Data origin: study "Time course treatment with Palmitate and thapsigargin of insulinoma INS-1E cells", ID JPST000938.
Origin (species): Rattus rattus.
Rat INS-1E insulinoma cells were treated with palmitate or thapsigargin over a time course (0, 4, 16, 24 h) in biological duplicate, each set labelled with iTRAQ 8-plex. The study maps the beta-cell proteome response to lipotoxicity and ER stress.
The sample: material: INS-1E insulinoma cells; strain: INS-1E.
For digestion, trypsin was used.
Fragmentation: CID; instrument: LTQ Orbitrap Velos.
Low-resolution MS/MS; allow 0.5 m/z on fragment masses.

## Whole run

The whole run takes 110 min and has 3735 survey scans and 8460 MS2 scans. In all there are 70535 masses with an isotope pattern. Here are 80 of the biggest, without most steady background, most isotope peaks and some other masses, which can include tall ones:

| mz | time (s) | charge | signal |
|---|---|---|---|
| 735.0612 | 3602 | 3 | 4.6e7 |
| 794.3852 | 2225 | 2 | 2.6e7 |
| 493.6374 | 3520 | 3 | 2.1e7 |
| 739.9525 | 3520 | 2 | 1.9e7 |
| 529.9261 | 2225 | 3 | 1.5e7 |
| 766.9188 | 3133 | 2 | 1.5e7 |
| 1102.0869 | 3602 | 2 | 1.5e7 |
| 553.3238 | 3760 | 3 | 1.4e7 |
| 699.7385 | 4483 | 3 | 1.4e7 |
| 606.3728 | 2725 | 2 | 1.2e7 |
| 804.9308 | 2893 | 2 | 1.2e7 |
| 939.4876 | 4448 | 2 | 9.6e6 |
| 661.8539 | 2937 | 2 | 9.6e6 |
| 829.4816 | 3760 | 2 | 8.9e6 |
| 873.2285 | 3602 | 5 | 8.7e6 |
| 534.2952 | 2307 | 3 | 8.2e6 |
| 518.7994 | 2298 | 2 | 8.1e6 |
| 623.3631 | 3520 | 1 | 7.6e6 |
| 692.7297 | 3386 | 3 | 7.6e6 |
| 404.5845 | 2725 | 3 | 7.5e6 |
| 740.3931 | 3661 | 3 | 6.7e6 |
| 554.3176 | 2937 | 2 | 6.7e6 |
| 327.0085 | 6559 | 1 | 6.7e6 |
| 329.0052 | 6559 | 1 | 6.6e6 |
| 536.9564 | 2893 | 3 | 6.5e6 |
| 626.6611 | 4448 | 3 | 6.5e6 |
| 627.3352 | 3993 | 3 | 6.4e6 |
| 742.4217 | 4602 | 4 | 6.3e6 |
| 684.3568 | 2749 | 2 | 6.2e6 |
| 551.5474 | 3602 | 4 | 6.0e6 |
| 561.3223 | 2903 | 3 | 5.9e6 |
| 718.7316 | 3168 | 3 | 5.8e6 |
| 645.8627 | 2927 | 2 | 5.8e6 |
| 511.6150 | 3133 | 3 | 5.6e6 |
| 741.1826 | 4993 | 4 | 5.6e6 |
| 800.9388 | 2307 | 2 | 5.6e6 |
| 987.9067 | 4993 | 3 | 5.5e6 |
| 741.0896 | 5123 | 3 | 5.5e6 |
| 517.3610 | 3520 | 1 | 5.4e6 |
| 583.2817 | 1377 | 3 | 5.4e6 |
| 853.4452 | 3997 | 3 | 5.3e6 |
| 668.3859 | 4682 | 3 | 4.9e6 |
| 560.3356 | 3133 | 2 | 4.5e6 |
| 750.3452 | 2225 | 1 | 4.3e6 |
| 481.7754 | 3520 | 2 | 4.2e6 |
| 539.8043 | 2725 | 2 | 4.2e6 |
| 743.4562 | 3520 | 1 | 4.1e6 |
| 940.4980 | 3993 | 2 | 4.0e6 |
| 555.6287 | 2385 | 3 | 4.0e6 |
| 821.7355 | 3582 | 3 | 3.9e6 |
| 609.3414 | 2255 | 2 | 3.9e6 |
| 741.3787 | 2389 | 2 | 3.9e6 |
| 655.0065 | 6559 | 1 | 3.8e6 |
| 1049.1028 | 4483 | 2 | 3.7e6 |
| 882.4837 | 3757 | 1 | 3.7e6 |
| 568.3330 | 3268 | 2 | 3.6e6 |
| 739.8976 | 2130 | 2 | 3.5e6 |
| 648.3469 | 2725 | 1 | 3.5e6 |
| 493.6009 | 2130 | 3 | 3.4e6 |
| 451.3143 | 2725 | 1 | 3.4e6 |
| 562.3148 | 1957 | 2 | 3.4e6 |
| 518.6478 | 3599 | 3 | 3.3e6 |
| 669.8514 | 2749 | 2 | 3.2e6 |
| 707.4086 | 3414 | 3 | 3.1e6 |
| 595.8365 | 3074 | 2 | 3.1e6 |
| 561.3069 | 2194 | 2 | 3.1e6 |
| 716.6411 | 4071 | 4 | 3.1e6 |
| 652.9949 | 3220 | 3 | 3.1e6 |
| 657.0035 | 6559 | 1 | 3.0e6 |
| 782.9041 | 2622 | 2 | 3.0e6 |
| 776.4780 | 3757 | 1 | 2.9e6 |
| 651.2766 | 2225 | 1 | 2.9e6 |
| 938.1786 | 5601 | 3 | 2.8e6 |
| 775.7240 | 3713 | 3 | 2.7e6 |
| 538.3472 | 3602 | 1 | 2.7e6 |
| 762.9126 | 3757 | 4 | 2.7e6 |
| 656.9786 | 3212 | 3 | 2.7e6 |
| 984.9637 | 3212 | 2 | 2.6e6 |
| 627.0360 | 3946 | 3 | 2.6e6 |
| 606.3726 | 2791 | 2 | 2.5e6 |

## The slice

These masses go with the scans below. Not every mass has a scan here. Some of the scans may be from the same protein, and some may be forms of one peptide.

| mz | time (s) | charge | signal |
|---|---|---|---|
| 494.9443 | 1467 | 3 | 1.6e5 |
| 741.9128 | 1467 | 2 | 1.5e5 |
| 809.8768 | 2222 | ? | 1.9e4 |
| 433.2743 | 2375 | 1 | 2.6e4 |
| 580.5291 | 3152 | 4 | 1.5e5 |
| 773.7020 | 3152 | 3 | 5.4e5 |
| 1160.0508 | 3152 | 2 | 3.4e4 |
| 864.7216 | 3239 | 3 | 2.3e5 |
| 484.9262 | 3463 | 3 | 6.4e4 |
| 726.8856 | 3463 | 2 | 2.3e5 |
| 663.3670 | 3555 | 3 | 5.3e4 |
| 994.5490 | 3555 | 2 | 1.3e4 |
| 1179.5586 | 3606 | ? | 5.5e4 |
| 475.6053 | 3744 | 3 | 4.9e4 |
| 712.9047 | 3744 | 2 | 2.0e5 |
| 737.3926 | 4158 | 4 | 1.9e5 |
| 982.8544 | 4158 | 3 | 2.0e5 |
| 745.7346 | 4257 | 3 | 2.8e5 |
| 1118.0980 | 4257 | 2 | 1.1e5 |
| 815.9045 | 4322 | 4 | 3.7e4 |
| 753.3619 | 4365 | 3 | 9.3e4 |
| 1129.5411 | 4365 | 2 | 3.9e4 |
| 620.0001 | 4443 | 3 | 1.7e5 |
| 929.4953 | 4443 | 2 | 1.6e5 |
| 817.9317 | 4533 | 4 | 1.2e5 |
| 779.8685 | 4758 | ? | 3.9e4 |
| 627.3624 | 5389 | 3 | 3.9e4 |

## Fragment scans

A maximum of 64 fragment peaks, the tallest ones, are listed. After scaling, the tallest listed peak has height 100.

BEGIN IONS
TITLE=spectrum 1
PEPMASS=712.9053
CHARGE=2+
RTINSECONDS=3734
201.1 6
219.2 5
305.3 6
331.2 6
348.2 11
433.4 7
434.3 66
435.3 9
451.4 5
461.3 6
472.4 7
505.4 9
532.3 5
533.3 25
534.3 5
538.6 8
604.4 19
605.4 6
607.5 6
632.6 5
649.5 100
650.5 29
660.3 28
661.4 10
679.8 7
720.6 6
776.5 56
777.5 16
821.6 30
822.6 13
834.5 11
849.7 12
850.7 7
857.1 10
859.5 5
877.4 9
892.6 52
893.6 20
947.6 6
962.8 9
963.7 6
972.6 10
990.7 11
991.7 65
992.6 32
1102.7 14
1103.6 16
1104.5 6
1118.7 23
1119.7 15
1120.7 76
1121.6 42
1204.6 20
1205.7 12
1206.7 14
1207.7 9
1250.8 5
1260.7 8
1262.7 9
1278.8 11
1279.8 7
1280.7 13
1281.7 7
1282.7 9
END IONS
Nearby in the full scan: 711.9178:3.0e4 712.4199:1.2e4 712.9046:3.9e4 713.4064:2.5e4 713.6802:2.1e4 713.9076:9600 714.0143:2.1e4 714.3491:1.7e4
Proposed sequence: [iTRAQ8plex]-EVAGDTIIFR (confidence 99%)
Interpreted peaks: y(2)-NH3 = 305.3; b(1) = 434.3; y(3) = 435.3; a(2) = 505.4; b(2) = 533.3; b(2) isotope = 534.3; b(3) = 604.4; b(3) isotope = 605.4; y(5)-NH3 = 632.6; y(5) = 649.5; y(5) isotope = 650.5; b(4) = 661.4; b(5) = 776.5; b(5) isotope = 777.5; y(7) = 821.6; y(7) isotope = 822.6; b(6)-H2O = 859.5; y(8) = 892.6; y(8) isotope = 893.6; b(7)-H2O = 972.6; b(7) = 990.7; y(9) = 991.7; y(9) isotope = 992.6; b(8) = 1103.6; b(8) isotope = 1104.5; b(9) = 1250.8

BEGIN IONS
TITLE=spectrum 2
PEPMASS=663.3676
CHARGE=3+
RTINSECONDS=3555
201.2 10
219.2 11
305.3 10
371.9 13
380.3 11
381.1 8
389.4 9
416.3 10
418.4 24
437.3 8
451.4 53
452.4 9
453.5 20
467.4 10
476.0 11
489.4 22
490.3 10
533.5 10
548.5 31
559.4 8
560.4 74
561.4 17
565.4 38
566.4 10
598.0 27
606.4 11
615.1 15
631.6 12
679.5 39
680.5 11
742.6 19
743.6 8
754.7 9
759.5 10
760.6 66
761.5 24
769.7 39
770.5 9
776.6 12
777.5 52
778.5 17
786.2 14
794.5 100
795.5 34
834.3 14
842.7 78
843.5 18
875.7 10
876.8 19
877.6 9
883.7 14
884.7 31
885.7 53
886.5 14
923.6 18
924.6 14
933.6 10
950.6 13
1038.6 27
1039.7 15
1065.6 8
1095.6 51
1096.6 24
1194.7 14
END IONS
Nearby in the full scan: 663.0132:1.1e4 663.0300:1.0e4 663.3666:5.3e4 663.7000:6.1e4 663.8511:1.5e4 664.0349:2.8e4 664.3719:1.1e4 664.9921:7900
Proposed sequence: [iTRAQ8plex]-LAAVTYN[Deamidated]GVDNNK[iTRAQ8plex] (confidence 98%)
Interpreted peaks: b(1) = 418.4; y(1) = 451.4; y(1) isotope = 452.4; b(6)-H2O 2+ = 453.5; y(6) 2+ = 476.0; b(2) = 489.4; b(2) isotope = 490.3; y(7) 2+ = 533.5; b(8) 2+ = 548.5; b(3) = 560.4; b(3) isotope = 561.4; y(2) = 565.4; y(2) isotope = 566.4; b(9) 2+ = 598.0; y(8) 2+ = 615.1; y(3) = 679.5; y(3) isotope = 680.5; b(5)-H2O = 742.6; b(5)-H2O isotope = 743.6; b(5) or b(12)-H2O 2+ = 760.6; b(12) 2+ = 769.7; y(12) 2+ = 786.2; y(4) = 794.5; y(4) isotope = 795.5; b(6) = 923.6; b(6) isotope = 924.6; y(6)-NH3 = 933.6; y(6) = 950.6; b(7) = 1038.6; b(7) isotope = 1039.7; y(7) = 1065.6; b(8) = 1095.6; b(8) isotope = 1096.6; b(9) = 1194.7

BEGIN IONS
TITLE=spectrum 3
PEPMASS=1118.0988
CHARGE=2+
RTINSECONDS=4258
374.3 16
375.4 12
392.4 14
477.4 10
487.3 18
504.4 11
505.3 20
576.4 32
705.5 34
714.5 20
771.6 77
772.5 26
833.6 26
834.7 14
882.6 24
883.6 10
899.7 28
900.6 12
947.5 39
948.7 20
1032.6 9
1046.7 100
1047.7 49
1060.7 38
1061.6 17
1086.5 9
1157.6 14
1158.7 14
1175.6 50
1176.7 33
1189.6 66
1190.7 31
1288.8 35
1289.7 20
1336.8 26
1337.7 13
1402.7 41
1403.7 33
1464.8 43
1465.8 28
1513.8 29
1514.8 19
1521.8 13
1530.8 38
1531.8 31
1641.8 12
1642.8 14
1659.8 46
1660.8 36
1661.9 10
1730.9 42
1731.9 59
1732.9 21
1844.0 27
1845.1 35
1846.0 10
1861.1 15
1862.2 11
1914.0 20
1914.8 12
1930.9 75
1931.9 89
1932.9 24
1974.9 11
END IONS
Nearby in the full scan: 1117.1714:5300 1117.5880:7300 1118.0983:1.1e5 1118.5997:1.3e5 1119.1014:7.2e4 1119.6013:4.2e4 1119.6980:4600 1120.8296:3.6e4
Proposed sequence: [iTRAQ8plex]-SLAEQNLEFQGPLEISR (confidence 99%)
Interpreted peaks: b(1) = 392.4; a(2) = 477.4; b(2)-H2O or y(4)-NH3 = 487.3; y(4) = 504.4; b(2) = 505.3; b(3) = 576.4; b(4) = 705.5; y(6) = 714.5; y(7) = 771.6; y(7) isotope = 772.5; b(5) = 833.6; b(5) isotope = 834.7; y(8) = 899.7; y(8) isotope = 900.6; b(6) = 947.5; b(6) isotope = 948.7; a(7) = 1032.6; y(9) = 1046.7; y(9) isotope = 1047.7; b(7) = 1060.7; b(7) isotope = 1061.6; y(10)-H2O = 1157.6; y(10)-NH3 = 1158.7; y(10) = 1175.6; y(10) isotope = 1176.7; b(8) = 1189.6; b(8) isotope = 1190.7; y(11) = 1288.8; y(11) isotope = 1289.7; b(9) = 1336.8; b(9) isotope = 1337.7; y(12) = 1402.7; y(12) isotope = 1403.7; b(10) = 1464.8; b(10) isotope = 1465.8; y(13)-NH3 = 1513.8; y(13)-NH3 isotope = 1514.8; b(11) = 1521.8; y(13) = 1530.8; y(13) isotope = 1531.8; y(14)-H2O = 1641.8; y(14)-NH3 = 1642.8; y(14) = 1659.8; y(14) isotope = 1660.8; y(15) = 1730.9; b(13) = 1731.9; b(13) isotope = 1732.9; y(16) = 1844.0; y(16) isotope = 1845.1; b(14) = 1861.1; b(14) isotope = 1862.2

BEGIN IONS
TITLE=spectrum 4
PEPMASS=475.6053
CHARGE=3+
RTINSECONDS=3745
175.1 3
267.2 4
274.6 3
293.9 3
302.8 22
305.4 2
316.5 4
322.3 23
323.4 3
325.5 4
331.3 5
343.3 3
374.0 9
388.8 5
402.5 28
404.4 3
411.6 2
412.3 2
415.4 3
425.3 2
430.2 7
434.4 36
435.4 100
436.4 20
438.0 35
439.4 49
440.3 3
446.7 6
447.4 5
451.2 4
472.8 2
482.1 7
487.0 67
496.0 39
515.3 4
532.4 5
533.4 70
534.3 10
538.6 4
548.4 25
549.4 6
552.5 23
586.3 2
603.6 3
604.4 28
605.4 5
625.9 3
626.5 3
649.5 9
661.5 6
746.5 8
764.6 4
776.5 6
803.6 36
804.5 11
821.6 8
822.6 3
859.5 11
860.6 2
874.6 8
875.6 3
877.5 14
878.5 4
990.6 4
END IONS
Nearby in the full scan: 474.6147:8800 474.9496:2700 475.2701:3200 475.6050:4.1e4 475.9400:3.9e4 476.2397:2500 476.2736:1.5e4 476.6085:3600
The same neutral mass as scan 1, at another charge and at about the same time. Shared peaks include that scan's b(2), b(3), b(4), b(5), b(7), y(3), y(5) and y(7).
Proposed sequence: [iTRAQ8plex]-EVAGDTIIFR (confidence 99%)
Interpreted peaks: y(1) = 175.1; b(3) 2+ = 302.8; y(2) = 322.3; y(6)-H2O 2+ = 374.0; b(5) 2+ = 388.8; y(7)-H2O 2+ = 402.5; b(1) = 434.4; y(3) = 435.4; y(3) isotope = 436.4; y(8)-H2O 2+ = 438.0; b(6) 2+ = 439.4; y(8) 2+ = 446.7; b(7)-H2O 2+ = 487.0; b(7) 2+ = 496.0; b(2)-H2O = 515.3; b(2) = 533.4; b(2) isotope = 534.3; y(4) = 548.4; y(4) isotope = 549.4; b(8) 2+ = 552.5; b(3) = 604.4; b(3) isotope = 605.4; b(9) 2+ = 625.9; y(5) = 649.5; b(4) = 661.5; y(6)-H2O = 746.5; y(6) = 764.6; b(5) = 776.5; y(7) = 821.6; y(7) isotope = 822.6; b(6)-H2O = 859.5; b(6)-H2O isotope = 860.6; b(6) = 877.5; b(6) isotope = 878.5; b(7) = 990.6

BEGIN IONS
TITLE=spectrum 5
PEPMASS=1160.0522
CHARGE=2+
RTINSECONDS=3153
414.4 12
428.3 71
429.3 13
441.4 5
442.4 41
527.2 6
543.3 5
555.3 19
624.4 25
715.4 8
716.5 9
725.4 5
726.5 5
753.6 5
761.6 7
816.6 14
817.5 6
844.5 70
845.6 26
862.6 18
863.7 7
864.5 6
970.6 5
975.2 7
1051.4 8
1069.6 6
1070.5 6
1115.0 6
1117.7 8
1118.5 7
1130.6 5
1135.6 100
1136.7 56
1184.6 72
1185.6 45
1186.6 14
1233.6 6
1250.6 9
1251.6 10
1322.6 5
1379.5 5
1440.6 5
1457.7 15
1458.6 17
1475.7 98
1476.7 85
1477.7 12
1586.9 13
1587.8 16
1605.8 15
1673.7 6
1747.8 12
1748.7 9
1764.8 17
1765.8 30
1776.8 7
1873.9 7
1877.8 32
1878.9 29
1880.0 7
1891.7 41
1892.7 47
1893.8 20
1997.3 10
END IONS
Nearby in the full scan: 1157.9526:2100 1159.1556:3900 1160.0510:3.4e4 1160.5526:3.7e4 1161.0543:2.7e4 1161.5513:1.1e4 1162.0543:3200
Proposed sequence: [iTRAQ8plex]-HLC[Carbamidomethyl]EPGADGSETFADGVPR (confidence 99%)
Interpreted peaks: a(1) = 414.4; y(4) = 428.3; y(4) isotope = 429.3; b(1) = 442.4; y(5) = 543.3; b(2) = 555.3; b(3) = 715.4; y(7) = 761.6; a(4) = 816.6; b(4) = 844.5; b(4) isotope = 845.6; y(8) = 862.6; y(8) isotope = 863.7; a(6) = 970.6; b(16) 2+ = 975.2; b(7) = 1069.6; y(11)-H2O = 1117.7; y(11) = 1135.6; y(11) isotope = 1136.7; b(8) = 1184.6; b(8) isotope = 1185.6; y(12)-NH3 = 1233.6; y(12) = 1250.6; b(11) = 1457.7; y(15)-NH3 = 1458.6; y(15) = 1475.7; y(15) isotope = 1476.7; y(16)-NH3 = 1587.8; y(17)-NH3 = 1747.8; y(17)-NH3 isotope = 1748.7; y(17) = 1764.8; b(14) = 1776.8; b(15)-H2O = 1873.9; y(18) = 1877.8; y(18) isotope = 1878.9; b(15) = 1891.7; b(15) isotope = 1892.7

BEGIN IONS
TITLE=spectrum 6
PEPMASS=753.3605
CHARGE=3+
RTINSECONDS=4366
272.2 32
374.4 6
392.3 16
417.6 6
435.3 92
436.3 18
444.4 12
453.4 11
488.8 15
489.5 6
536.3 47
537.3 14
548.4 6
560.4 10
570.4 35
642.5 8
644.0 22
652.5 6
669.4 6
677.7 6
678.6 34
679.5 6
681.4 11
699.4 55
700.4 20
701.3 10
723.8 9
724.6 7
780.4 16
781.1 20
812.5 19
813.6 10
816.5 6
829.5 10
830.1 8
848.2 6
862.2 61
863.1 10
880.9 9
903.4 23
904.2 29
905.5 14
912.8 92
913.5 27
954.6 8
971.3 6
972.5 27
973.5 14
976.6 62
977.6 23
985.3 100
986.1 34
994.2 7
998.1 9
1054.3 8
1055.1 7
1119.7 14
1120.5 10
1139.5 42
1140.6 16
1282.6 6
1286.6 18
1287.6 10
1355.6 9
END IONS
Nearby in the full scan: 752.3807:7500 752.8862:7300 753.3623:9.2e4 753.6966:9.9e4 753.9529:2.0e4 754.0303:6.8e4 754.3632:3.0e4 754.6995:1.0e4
Proposed sequence: [iTRAQ8plex]-SPEDTAAYFC[Carbamidomethyl]IYTYPR (confidence 99%)
Interpreted peaks: y(2) = 272.2; b(1) = 392.3; y(3) = 435.3; y(3) isotope = 436.3; b(6) 2+ = 453.4; b(7) 2+ = 488.8; b(2) = 489.5; y(4) = 536.3; y(4) isotope = 537.3; y(8) 2+ = 560.4; b(8) 2+ = 570.4; b(9) 2+ = 644.0; y(5)-H2O = 681.4; y(5) = 699.4; y(5) isotope = 700.4; b(10) 2+ = 723.8; b(11) 2+ = 780.4; y(6) = 812.5; y(6) isotope = 813.6; b(5)-H2O = 816.5; b(12) 2+ = 862.2; b(13)-H2O 2+ = 903.4; b(6) = 905.5; b(13) 2+ = 912.8; y(7)-H2O = 954.6; y(7) = 972.5; y(7) isotope = 973.5; b(7) = 976.6; b(7) isotope = 977.6; b(14)-H2O 2+ = 985.3; b(14) 2+ = 994.2; y(8) = 1119.7; y(8) isotope = 1120.5; b(8) = 1139.5; b(8) isotope = 1140.6; y(9) = 1282.6; b(9) = 1286.6; b(9) isotope = 1287.6

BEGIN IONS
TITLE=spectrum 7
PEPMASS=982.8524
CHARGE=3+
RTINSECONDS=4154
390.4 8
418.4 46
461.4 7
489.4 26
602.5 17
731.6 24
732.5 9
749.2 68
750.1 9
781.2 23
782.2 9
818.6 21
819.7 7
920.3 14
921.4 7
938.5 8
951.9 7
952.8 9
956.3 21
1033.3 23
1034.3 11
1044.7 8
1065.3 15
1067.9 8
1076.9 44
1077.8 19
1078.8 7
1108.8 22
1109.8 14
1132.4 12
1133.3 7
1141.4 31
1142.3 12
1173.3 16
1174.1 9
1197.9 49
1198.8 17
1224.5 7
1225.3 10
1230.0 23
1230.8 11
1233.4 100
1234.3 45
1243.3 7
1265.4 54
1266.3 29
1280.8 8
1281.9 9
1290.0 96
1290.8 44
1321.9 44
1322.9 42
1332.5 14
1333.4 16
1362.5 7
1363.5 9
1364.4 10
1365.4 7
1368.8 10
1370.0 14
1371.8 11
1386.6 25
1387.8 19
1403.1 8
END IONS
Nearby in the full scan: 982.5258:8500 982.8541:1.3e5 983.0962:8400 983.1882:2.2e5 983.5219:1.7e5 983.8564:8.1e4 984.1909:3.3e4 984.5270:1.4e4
Proposed sequence: [iTRAQ8plex]-LALESPEVQDLQLEREM[Oxidation]ALATNR (confidence 99%)
Interpreted peaks: y(3) or a(1) = 390.4; b(1) = 418.4; b(2) = 489.4; b(3) = 602.5; b(4) = 731.6; b(4) isotope = 732.5; y(13) 2+ = 781.2; b(5) = 818.6; b(5) isotope = 819.7; y(16) 2+ = 951.9; b(7) = 1044.7; y(18) 2+ = 1065.3; y(19) 2+ = 1108.8; y(20) 2+ = 1173.3; y(21) 2+ = 1230.0; y(22) 2+ = 1265.4; b(10)-H2O = 1368.8

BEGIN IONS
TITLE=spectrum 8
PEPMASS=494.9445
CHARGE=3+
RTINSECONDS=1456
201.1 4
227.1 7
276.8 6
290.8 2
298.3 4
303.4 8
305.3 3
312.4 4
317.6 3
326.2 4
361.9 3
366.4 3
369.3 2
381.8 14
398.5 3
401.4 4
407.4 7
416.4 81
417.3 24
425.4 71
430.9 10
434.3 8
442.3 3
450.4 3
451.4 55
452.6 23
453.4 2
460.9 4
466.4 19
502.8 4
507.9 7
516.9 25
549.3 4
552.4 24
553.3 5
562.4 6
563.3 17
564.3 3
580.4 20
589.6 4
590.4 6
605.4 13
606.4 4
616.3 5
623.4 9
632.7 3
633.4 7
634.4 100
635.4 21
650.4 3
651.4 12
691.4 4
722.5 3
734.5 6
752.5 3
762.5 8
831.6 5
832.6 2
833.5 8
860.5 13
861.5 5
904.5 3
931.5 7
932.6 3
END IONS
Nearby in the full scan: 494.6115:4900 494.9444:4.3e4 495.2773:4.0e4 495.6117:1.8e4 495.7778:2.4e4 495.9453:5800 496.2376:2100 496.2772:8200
Proposed sequence: [iTRAQ8plex]-EEAPEATK[iTRAQ8plex] (confidence 99%)
Interpreted peaks: y(5)-H2O 2+ = 416.4; y(5) 2+ = 425.4; b(5) 2+ = 430.9; b(1) or y(1)-NH3 = 434.3; y(1) = 451.4; y(6) 2+ = 460.9; b(6) 2+ = 466.4; b(7) 2+ = 516.9; y(2) = 552.4; y(2) isotope = 553.3; b(2) = 563.3; b(2) isotope = 564.3; y(3)-H2O = 605.4; b(3)-H2O = 616.3; y(3) = 623.4; b(3) = 634.4; b(3) isotope = 635.4; y(4)-H2O = 734.5; y(4) = 752.5; y(5)-H2O = 831.6; y(5)-H2O isotope = 832.6; b(5) = 860.5; b(5) isotope = 861.5; b(6) = 931.5; b(6) isotope = 932.6

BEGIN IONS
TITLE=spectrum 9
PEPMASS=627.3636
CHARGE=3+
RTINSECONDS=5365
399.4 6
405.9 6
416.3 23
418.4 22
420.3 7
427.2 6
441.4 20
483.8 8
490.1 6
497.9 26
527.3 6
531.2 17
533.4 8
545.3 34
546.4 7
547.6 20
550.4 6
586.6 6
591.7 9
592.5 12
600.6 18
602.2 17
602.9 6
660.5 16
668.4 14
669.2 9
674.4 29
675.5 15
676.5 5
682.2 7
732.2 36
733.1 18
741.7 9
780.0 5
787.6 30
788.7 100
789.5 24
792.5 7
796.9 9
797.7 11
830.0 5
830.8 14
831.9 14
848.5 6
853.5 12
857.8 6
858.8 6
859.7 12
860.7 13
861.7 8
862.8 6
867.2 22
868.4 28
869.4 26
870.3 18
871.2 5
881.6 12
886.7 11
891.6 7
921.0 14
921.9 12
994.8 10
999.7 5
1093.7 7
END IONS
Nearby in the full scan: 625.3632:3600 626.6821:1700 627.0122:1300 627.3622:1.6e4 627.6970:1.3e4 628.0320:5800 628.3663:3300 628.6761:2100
Proposed sequence: unknown

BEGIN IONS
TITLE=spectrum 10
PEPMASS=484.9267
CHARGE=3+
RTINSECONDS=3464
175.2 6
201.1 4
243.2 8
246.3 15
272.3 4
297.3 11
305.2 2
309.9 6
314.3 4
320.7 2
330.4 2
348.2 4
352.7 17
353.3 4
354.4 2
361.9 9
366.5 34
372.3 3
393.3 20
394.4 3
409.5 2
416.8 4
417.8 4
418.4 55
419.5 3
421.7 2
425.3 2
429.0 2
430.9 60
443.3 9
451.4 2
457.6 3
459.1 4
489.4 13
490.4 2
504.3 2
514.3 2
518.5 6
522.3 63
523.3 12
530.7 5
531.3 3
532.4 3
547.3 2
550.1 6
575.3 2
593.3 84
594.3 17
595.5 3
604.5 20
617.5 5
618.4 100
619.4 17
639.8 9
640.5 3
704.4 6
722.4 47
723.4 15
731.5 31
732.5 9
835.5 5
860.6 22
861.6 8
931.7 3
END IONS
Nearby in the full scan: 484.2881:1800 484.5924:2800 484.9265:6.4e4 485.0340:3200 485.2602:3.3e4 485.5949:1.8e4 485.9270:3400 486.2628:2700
Proposed sequence: [iTRAQ8plex]-IAEIEAEM[Oxidation]AR (confidence 99%)
Interpreted peaks: y(1) = 175.2; y(2) = 246.3; y(5) 2+ = 297.3; y(6)-H2O 2+ = 352.7; y(6) 2+ = 361.9; b(4) 2+ = 366.5; y(3) = 393.3; y(3) isotope = 394.4; y(7) 2+ or b(1) = 418.4; b(5) 2+ = 430.9; b(2) = 489.4; b(2) isotope = 490.4; y(4)-H2O = 504.3; y(9) 2+ = 518.5; y(4) = 522.3; y(4) isotope = 523.3; y(5)-H2O = 575.3; y(5) = 593.3; y(5) isotope = 594.3; b(8) 2+ = 604.5; b(3) = 618.4; b(3) isotope = 619.4; b(9) 2+ = 639.8; y(6)-H2O = 704.4; y(6) = 722.4; y(6) isotope = 723.4; b(4) = 731.5; b(4) isotope = 732.5; y(7) = 835.5; b(5) = 860.6; b(5) isotope = 861.6; b(6) = 931.7

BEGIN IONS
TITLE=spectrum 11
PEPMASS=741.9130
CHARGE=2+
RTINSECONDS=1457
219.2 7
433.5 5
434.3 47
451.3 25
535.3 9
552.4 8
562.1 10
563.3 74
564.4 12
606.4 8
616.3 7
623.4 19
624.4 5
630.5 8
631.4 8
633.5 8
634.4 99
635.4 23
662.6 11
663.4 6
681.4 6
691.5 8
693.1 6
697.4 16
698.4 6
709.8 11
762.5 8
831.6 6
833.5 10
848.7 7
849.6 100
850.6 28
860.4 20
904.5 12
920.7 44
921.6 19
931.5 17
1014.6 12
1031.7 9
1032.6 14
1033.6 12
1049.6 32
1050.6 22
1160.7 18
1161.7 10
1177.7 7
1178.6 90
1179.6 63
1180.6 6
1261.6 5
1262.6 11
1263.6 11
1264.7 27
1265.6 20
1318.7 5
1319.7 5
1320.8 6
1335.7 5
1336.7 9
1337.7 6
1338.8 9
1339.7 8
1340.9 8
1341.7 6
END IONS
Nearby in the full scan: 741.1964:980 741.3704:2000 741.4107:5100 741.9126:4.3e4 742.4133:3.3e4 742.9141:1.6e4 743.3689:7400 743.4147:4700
Same neutral mass as scan 8, in a different charge state and at about the same time. Recurring here: that scan's b(2), b(3), b(5), b(6), y(1), y(2) and y(3).
Proposed sequence: [iTRAQ8plex]-EEAPEATK[iTRAQ8plex] (confidence 99%)
Interpreted peaks: y(1)-H2O = 433.5; b(1) = 434.3; y(1) = 451.3; a(2) = 535.3; y(2) = 552.4; b(2) = 563.3; b(2) isotope = 564.4; b(3)-H2O = 616.3; y(3) = 623.4; y(3) isotope = 624.4; b(3) = 634.4; b(3) isotope = 635.4; y(5)-H2O = 831.6; y(5) = 849.6; y(5) isotope = 850.6; b(5) = 860.4; y(6) = 920.7; y(6) isotope = 921.6; b(6) = 931.5; b(7)-H2O = 1014.6; y(7)-H2O = 1031.7; b(7) = 1032.6; y(7) = 1049.6; y(7) isotope = 1050.6

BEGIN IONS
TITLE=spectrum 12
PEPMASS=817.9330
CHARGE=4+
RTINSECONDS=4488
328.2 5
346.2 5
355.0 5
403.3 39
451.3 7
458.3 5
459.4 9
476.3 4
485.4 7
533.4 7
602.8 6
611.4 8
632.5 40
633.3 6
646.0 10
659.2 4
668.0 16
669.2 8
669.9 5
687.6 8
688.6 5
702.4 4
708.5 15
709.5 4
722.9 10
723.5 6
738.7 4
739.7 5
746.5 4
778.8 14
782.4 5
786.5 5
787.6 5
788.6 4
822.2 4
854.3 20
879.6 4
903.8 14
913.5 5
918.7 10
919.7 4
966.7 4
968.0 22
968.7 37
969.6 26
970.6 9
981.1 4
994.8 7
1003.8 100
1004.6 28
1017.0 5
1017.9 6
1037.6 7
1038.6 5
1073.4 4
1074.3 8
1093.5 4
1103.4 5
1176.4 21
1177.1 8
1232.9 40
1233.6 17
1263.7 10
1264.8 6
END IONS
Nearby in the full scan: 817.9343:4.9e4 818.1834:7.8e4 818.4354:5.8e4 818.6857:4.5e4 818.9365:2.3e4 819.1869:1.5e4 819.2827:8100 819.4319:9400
Proposed sequence: [iTRAQ8plex]-LDGHELPPPIAFDVEAPTM[Oxidation]LPPC[Carbamidomethyl]K[iTRAQ8plex] (confidence 99%)
Interpreted peaks: y(4) 2+ = 403.3; y(1) = 451.3; b(6) 2+ = 485.4; b(2) = 533.4; y(2) = 611.4; y(8) 2+ = 632.5; y(9) 2+ = 668.0; b(10) 2+ = 687.6; y(3) = 708.5; b(11) 2+ = 722.9; b(13) 2+ = 854.3; b(14) 2+ = 903.8; y(5) = 918.7; y(5) isotope = 919.7; b(15) 2+ = 968.0; b(16) 2+ = 1003.8; b(19) 2+ = 1176.4; b(20) 2+ = 1232.9; y(8) = 1263.7; y(8) isotope = 1264.8

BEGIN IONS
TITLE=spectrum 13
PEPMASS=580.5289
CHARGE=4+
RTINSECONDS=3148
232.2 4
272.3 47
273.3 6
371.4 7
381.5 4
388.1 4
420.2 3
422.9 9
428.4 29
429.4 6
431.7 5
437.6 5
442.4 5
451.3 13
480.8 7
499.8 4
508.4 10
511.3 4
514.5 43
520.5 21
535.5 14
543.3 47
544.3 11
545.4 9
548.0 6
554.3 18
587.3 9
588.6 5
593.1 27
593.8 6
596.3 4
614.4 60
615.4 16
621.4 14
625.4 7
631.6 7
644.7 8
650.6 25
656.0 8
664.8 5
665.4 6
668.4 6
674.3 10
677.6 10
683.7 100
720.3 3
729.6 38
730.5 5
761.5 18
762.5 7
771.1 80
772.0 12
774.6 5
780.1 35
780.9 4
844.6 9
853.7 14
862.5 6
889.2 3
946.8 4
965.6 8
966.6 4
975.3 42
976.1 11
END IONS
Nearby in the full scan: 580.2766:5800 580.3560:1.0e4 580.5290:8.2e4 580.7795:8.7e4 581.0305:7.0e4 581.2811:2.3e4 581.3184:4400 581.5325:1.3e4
The same neutral mass as scan 5, at another charge and at about the same time. Recurring here: scan 5's b(1), b(16) 2+, y(4), y(5), y(7) and y(8).
Proposed sequence: [iTRAQ8plex]-HLC[Carbamidomethyl]EPGADGSETFADGVPR (confidence 99%)
Interpreted peaks: y(2) = 272.3; y(3) = 371.4; b(4) 2+ = 422.9; y(4) = 428.4; y(4) isotope = 429.4; b(1) = 442.4; b(6) 2+ = 499.8; b(7) 2+ = 535.5; y(5) = 543.3; y(5) isotope = 544.3; b(8) 2+ = 593.1; y(6) = 614.4; y(6) isotope = 615.4; b(9) 2+ = 621.4; b(10)-H2O 2+ = 656.0; b(11) 2+ = 729.6; y(7) = 761.5; y(7) isotope = 762.5; b(12)-H2O 2+ = 771.1; b(12) 2+ = 780.1; b(4) or b(13)-H2O 2+ = 844.6; b(13) 2+ = 853.7; y(8) = 862.5; b(14) 2+ = 889.2; b(16) 2+ = 975.3

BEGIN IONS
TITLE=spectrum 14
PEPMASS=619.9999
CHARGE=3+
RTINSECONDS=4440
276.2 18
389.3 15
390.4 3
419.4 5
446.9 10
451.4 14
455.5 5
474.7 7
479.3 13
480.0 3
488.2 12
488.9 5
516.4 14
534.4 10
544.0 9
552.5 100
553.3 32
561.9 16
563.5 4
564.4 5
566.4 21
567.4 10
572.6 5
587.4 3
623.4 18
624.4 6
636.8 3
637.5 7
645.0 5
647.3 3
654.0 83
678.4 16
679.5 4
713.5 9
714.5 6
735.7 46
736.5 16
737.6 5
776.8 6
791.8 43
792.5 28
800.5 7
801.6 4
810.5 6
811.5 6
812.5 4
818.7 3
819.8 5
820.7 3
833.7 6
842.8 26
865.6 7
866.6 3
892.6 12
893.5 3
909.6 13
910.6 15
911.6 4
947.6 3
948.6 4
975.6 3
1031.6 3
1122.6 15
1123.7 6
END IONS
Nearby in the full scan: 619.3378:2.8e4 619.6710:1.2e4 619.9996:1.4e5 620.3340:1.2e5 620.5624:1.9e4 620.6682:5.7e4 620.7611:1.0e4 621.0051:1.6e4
Proposed sequence: [iTRAQ8plex]-NSGDITTELAYLTR (confidence 99%)
Interpreted peaks: y(2) = 276.2; y(3) = 389.3; y(3) isotope = 390.4; b(1) = 419.4; b(6) 2+ = 446.9; y(9) 2+ or y(4)-H2O = 534.4; y(4) = 552.5; y(4) isotope = 553.3; b(8) 2+ = 561.9; b(3) = 563.5; y(5) = 623.4; y(5) isotope = 624.4; b(10) 2+ = 654.0; b(4) = 678.4; b(4) isotope = 679.5; b(11) 2+ = 735.7; y(6) = 736.5; y(6) isotope = 737.6; b(12) 2+ = 791.8; b(13) 2+ = 842.8; y(7) = 865.6; y(7) isotope = 866.6; b(6) = 892.6; b(6) isotope = 893.5; y(8)-H2O = 948.6; b(7)-H2O = 975.6; b(8) = 1122.6; b(8) isotope = 1123.7

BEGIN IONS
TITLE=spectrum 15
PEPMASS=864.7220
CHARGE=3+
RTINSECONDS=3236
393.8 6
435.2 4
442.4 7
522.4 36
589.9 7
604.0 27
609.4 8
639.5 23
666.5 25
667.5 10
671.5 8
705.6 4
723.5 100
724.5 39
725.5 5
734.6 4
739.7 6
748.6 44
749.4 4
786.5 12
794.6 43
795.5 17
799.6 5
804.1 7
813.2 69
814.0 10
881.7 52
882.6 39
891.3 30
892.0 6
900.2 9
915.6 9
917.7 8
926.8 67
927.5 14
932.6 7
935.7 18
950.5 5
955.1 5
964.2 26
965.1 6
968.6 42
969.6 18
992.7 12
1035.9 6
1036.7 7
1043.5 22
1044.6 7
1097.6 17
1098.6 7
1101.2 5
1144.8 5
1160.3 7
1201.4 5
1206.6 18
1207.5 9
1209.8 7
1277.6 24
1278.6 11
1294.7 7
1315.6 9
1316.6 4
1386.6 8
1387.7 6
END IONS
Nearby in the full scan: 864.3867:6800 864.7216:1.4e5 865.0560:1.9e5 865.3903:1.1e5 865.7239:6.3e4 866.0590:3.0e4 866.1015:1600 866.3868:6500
Proposed sequence: unidentified

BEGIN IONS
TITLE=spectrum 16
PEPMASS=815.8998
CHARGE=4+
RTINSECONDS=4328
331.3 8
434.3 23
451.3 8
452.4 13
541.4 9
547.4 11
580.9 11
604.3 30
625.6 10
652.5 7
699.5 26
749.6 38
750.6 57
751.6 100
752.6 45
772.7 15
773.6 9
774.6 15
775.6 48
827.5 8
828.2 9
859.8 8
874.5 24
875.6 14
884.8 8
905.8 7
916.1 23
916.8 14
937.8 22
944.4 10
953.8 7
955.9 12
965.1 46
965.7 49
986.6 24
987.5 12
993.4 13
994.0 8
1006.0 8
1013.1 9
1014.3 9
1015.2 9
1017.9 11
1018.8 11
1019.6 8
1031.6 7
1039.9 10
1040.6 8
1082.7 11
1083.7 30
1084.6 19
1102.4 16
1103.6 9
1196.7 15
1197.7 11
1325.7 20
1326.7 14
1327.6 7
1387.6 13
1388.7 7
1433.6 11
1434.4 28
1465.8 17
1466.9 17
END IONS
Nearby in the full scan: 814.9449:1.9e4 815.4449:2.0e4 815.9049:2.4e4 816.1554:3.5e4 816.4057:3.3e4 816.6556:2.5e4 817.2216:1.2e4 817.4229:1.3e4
Proposed sequence: [iTRAQ8plex]-FC[Carbamidomethyl]FDVEAVDRPGVITM[Oxidation]QALSEEDRR (confidence 70%) / another sequence or form (confidence 30%)
Interpreted peaks: y(2) = 331.3; b(1) = 452.4; y(16) 3+ or y(10) 2+ = 625.6; b(10) 2+ = 772.7; y(15) 2+ = 859.8; b(4) = 874.5; b(4) isotope = 875.6; y(16) 2+ = 937.8; b(14) 2+ = 955.9; b(15) 2+ = 1006.0; b(6) = 1102.4; b(9) = 1387.6; b(9) isotope = 1388.7; b(23) 2+ = 1465.8

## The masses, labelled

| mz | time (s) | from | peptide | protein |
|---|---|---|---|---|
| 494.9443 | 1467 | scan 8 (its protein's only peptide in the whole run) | [iTRAQ8plex]-EEAPEATK[iTRAQ8plex] | Map1b (rests on one peptide) |
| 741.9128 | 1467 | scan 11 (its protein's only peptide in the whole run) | [iTRAQ8plex]-EEAPEATK[iTRAQ8plex] | Map1b (rests on one peptide) |
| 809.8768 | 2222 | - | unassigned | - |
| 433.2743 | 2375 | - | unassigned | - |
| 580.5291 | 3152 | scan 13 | [iTRAQ8plex]-HLC[Carbamidomethyl]EPGADGSETFADGVPR | a variant or close relative of Chd4 |
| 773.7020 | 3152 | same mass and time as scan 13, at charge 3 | [iTRAQ8plex]-HLC[Carbamidomethyl]EPGADGSETFADGVPR | a variant or close relative of Chd4 |
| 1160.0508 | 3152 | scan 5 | [iTRAQ8plex]-HLC[Carbamidomethyl]EPGADGSETFADGVPR | a variant or close relative of Chd4 |
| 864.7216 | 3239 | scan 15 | unassigned | - |
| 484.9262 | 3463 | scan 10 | [iTRAQ8plex]-IAEIEAEM[Oxidation]AR | Drg1 |
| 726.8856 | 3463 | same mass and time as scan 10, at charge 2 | [iTRAQ8plex]-IAEIEAEM[Oxidation]AR | Drg1 |
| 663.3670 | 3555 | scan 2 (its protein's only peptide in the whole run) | [iTRAQ8plex]-LAAVTYN[Deamidated]GVDNNK[iTRAQ8plex] | Septin7 (rests on one peptide) |
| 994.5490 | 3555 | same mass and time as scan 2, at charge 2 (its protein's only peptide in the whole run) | [iTRAQ8plex]-LAAVTYN[Deamidated]GVDNNK[iTRAQ8plex] | Septin7 (rests on one peptide) |
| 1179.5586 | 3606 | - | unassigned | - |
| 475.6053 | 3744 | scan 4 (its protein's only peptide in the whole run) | [iTRAQ8plex]-EVAGDTIIFR | Nfasc (rests on one peptide) |
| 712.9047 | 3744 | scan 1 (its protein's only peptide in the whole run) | [iTRAQ8plex]-EVAGDTIIFR | Nfasc (rests on one peptide) |
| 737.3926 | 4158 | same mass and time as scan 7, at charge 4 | [iTRAQ8plex]-LALESPEVQDLQLEREM[Oxidation]ALATNR | Vps37c |
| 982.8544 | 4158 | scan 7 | [iTRAQ8plex]-LALESPEVQDLQLEREM[Oxidation]ALATNR | Vps37c |
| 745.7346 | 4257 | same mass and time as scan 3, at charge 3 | [iTRAQ8plex]-SLAEQNLEFQGPLEISR | Vps37c |
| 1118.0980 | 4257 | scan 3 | [iTRAQ8plex]-SLAEQNLEFQGPLEISR | Vps37c |
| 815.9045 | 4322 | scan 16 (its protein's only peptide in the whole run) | [iTRAQ8plex]-FC[Carbamidomethyl]FDVEAVDRPGVITM[Oxidation]QALSEEDRR (uncertain) | Arhgap26, if the peptide is right (rests on one peptide) |
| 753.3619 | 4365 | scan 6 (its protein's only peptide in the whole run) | [iTRAQ8plex]-SPEDTAAYFC[Carbamidomethyl]IYTYPR | Sphk2 (rests on one peptide) |
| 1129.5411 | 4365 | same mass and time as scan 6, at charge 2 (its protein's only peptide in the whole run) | [iTRAQ8plex]-SPEDTAAYFC[Carbamidomethyl]IYTYPR | Sphk2 (rests on one peptide) |
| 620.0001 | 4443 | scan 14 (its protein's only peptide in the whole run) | [iTRAQ8plex]-NSGDITTELAYLTR | Leng8 (rests on one peptide) |
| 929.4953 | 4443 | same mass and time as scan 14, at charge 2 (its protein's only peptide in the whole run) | [iTRAQ8plex]-NSGDITTELAYLTR | Leng8 (rests on one peptide) |
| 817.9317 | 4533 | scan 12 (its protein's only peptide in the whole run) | [iTRAQ8plex]-LDGHELPPPIAFDVEAPTM[Oxidation]LPPC[Carbamidomethyl]K[iTRAQ8plex] | Nxf1 (rests on one peptide) |
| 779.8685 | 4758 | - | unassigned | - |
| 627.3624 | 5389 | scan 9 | unassigned | - |

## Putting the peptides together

- Scans 3 and 7: 2 peptides of Vacuolar protein sorting 37C (Yeast) (Predicted) (Vps37c, M0R461, Rattus norvegicus). These scans cover residues 25-64 of its 353 residues.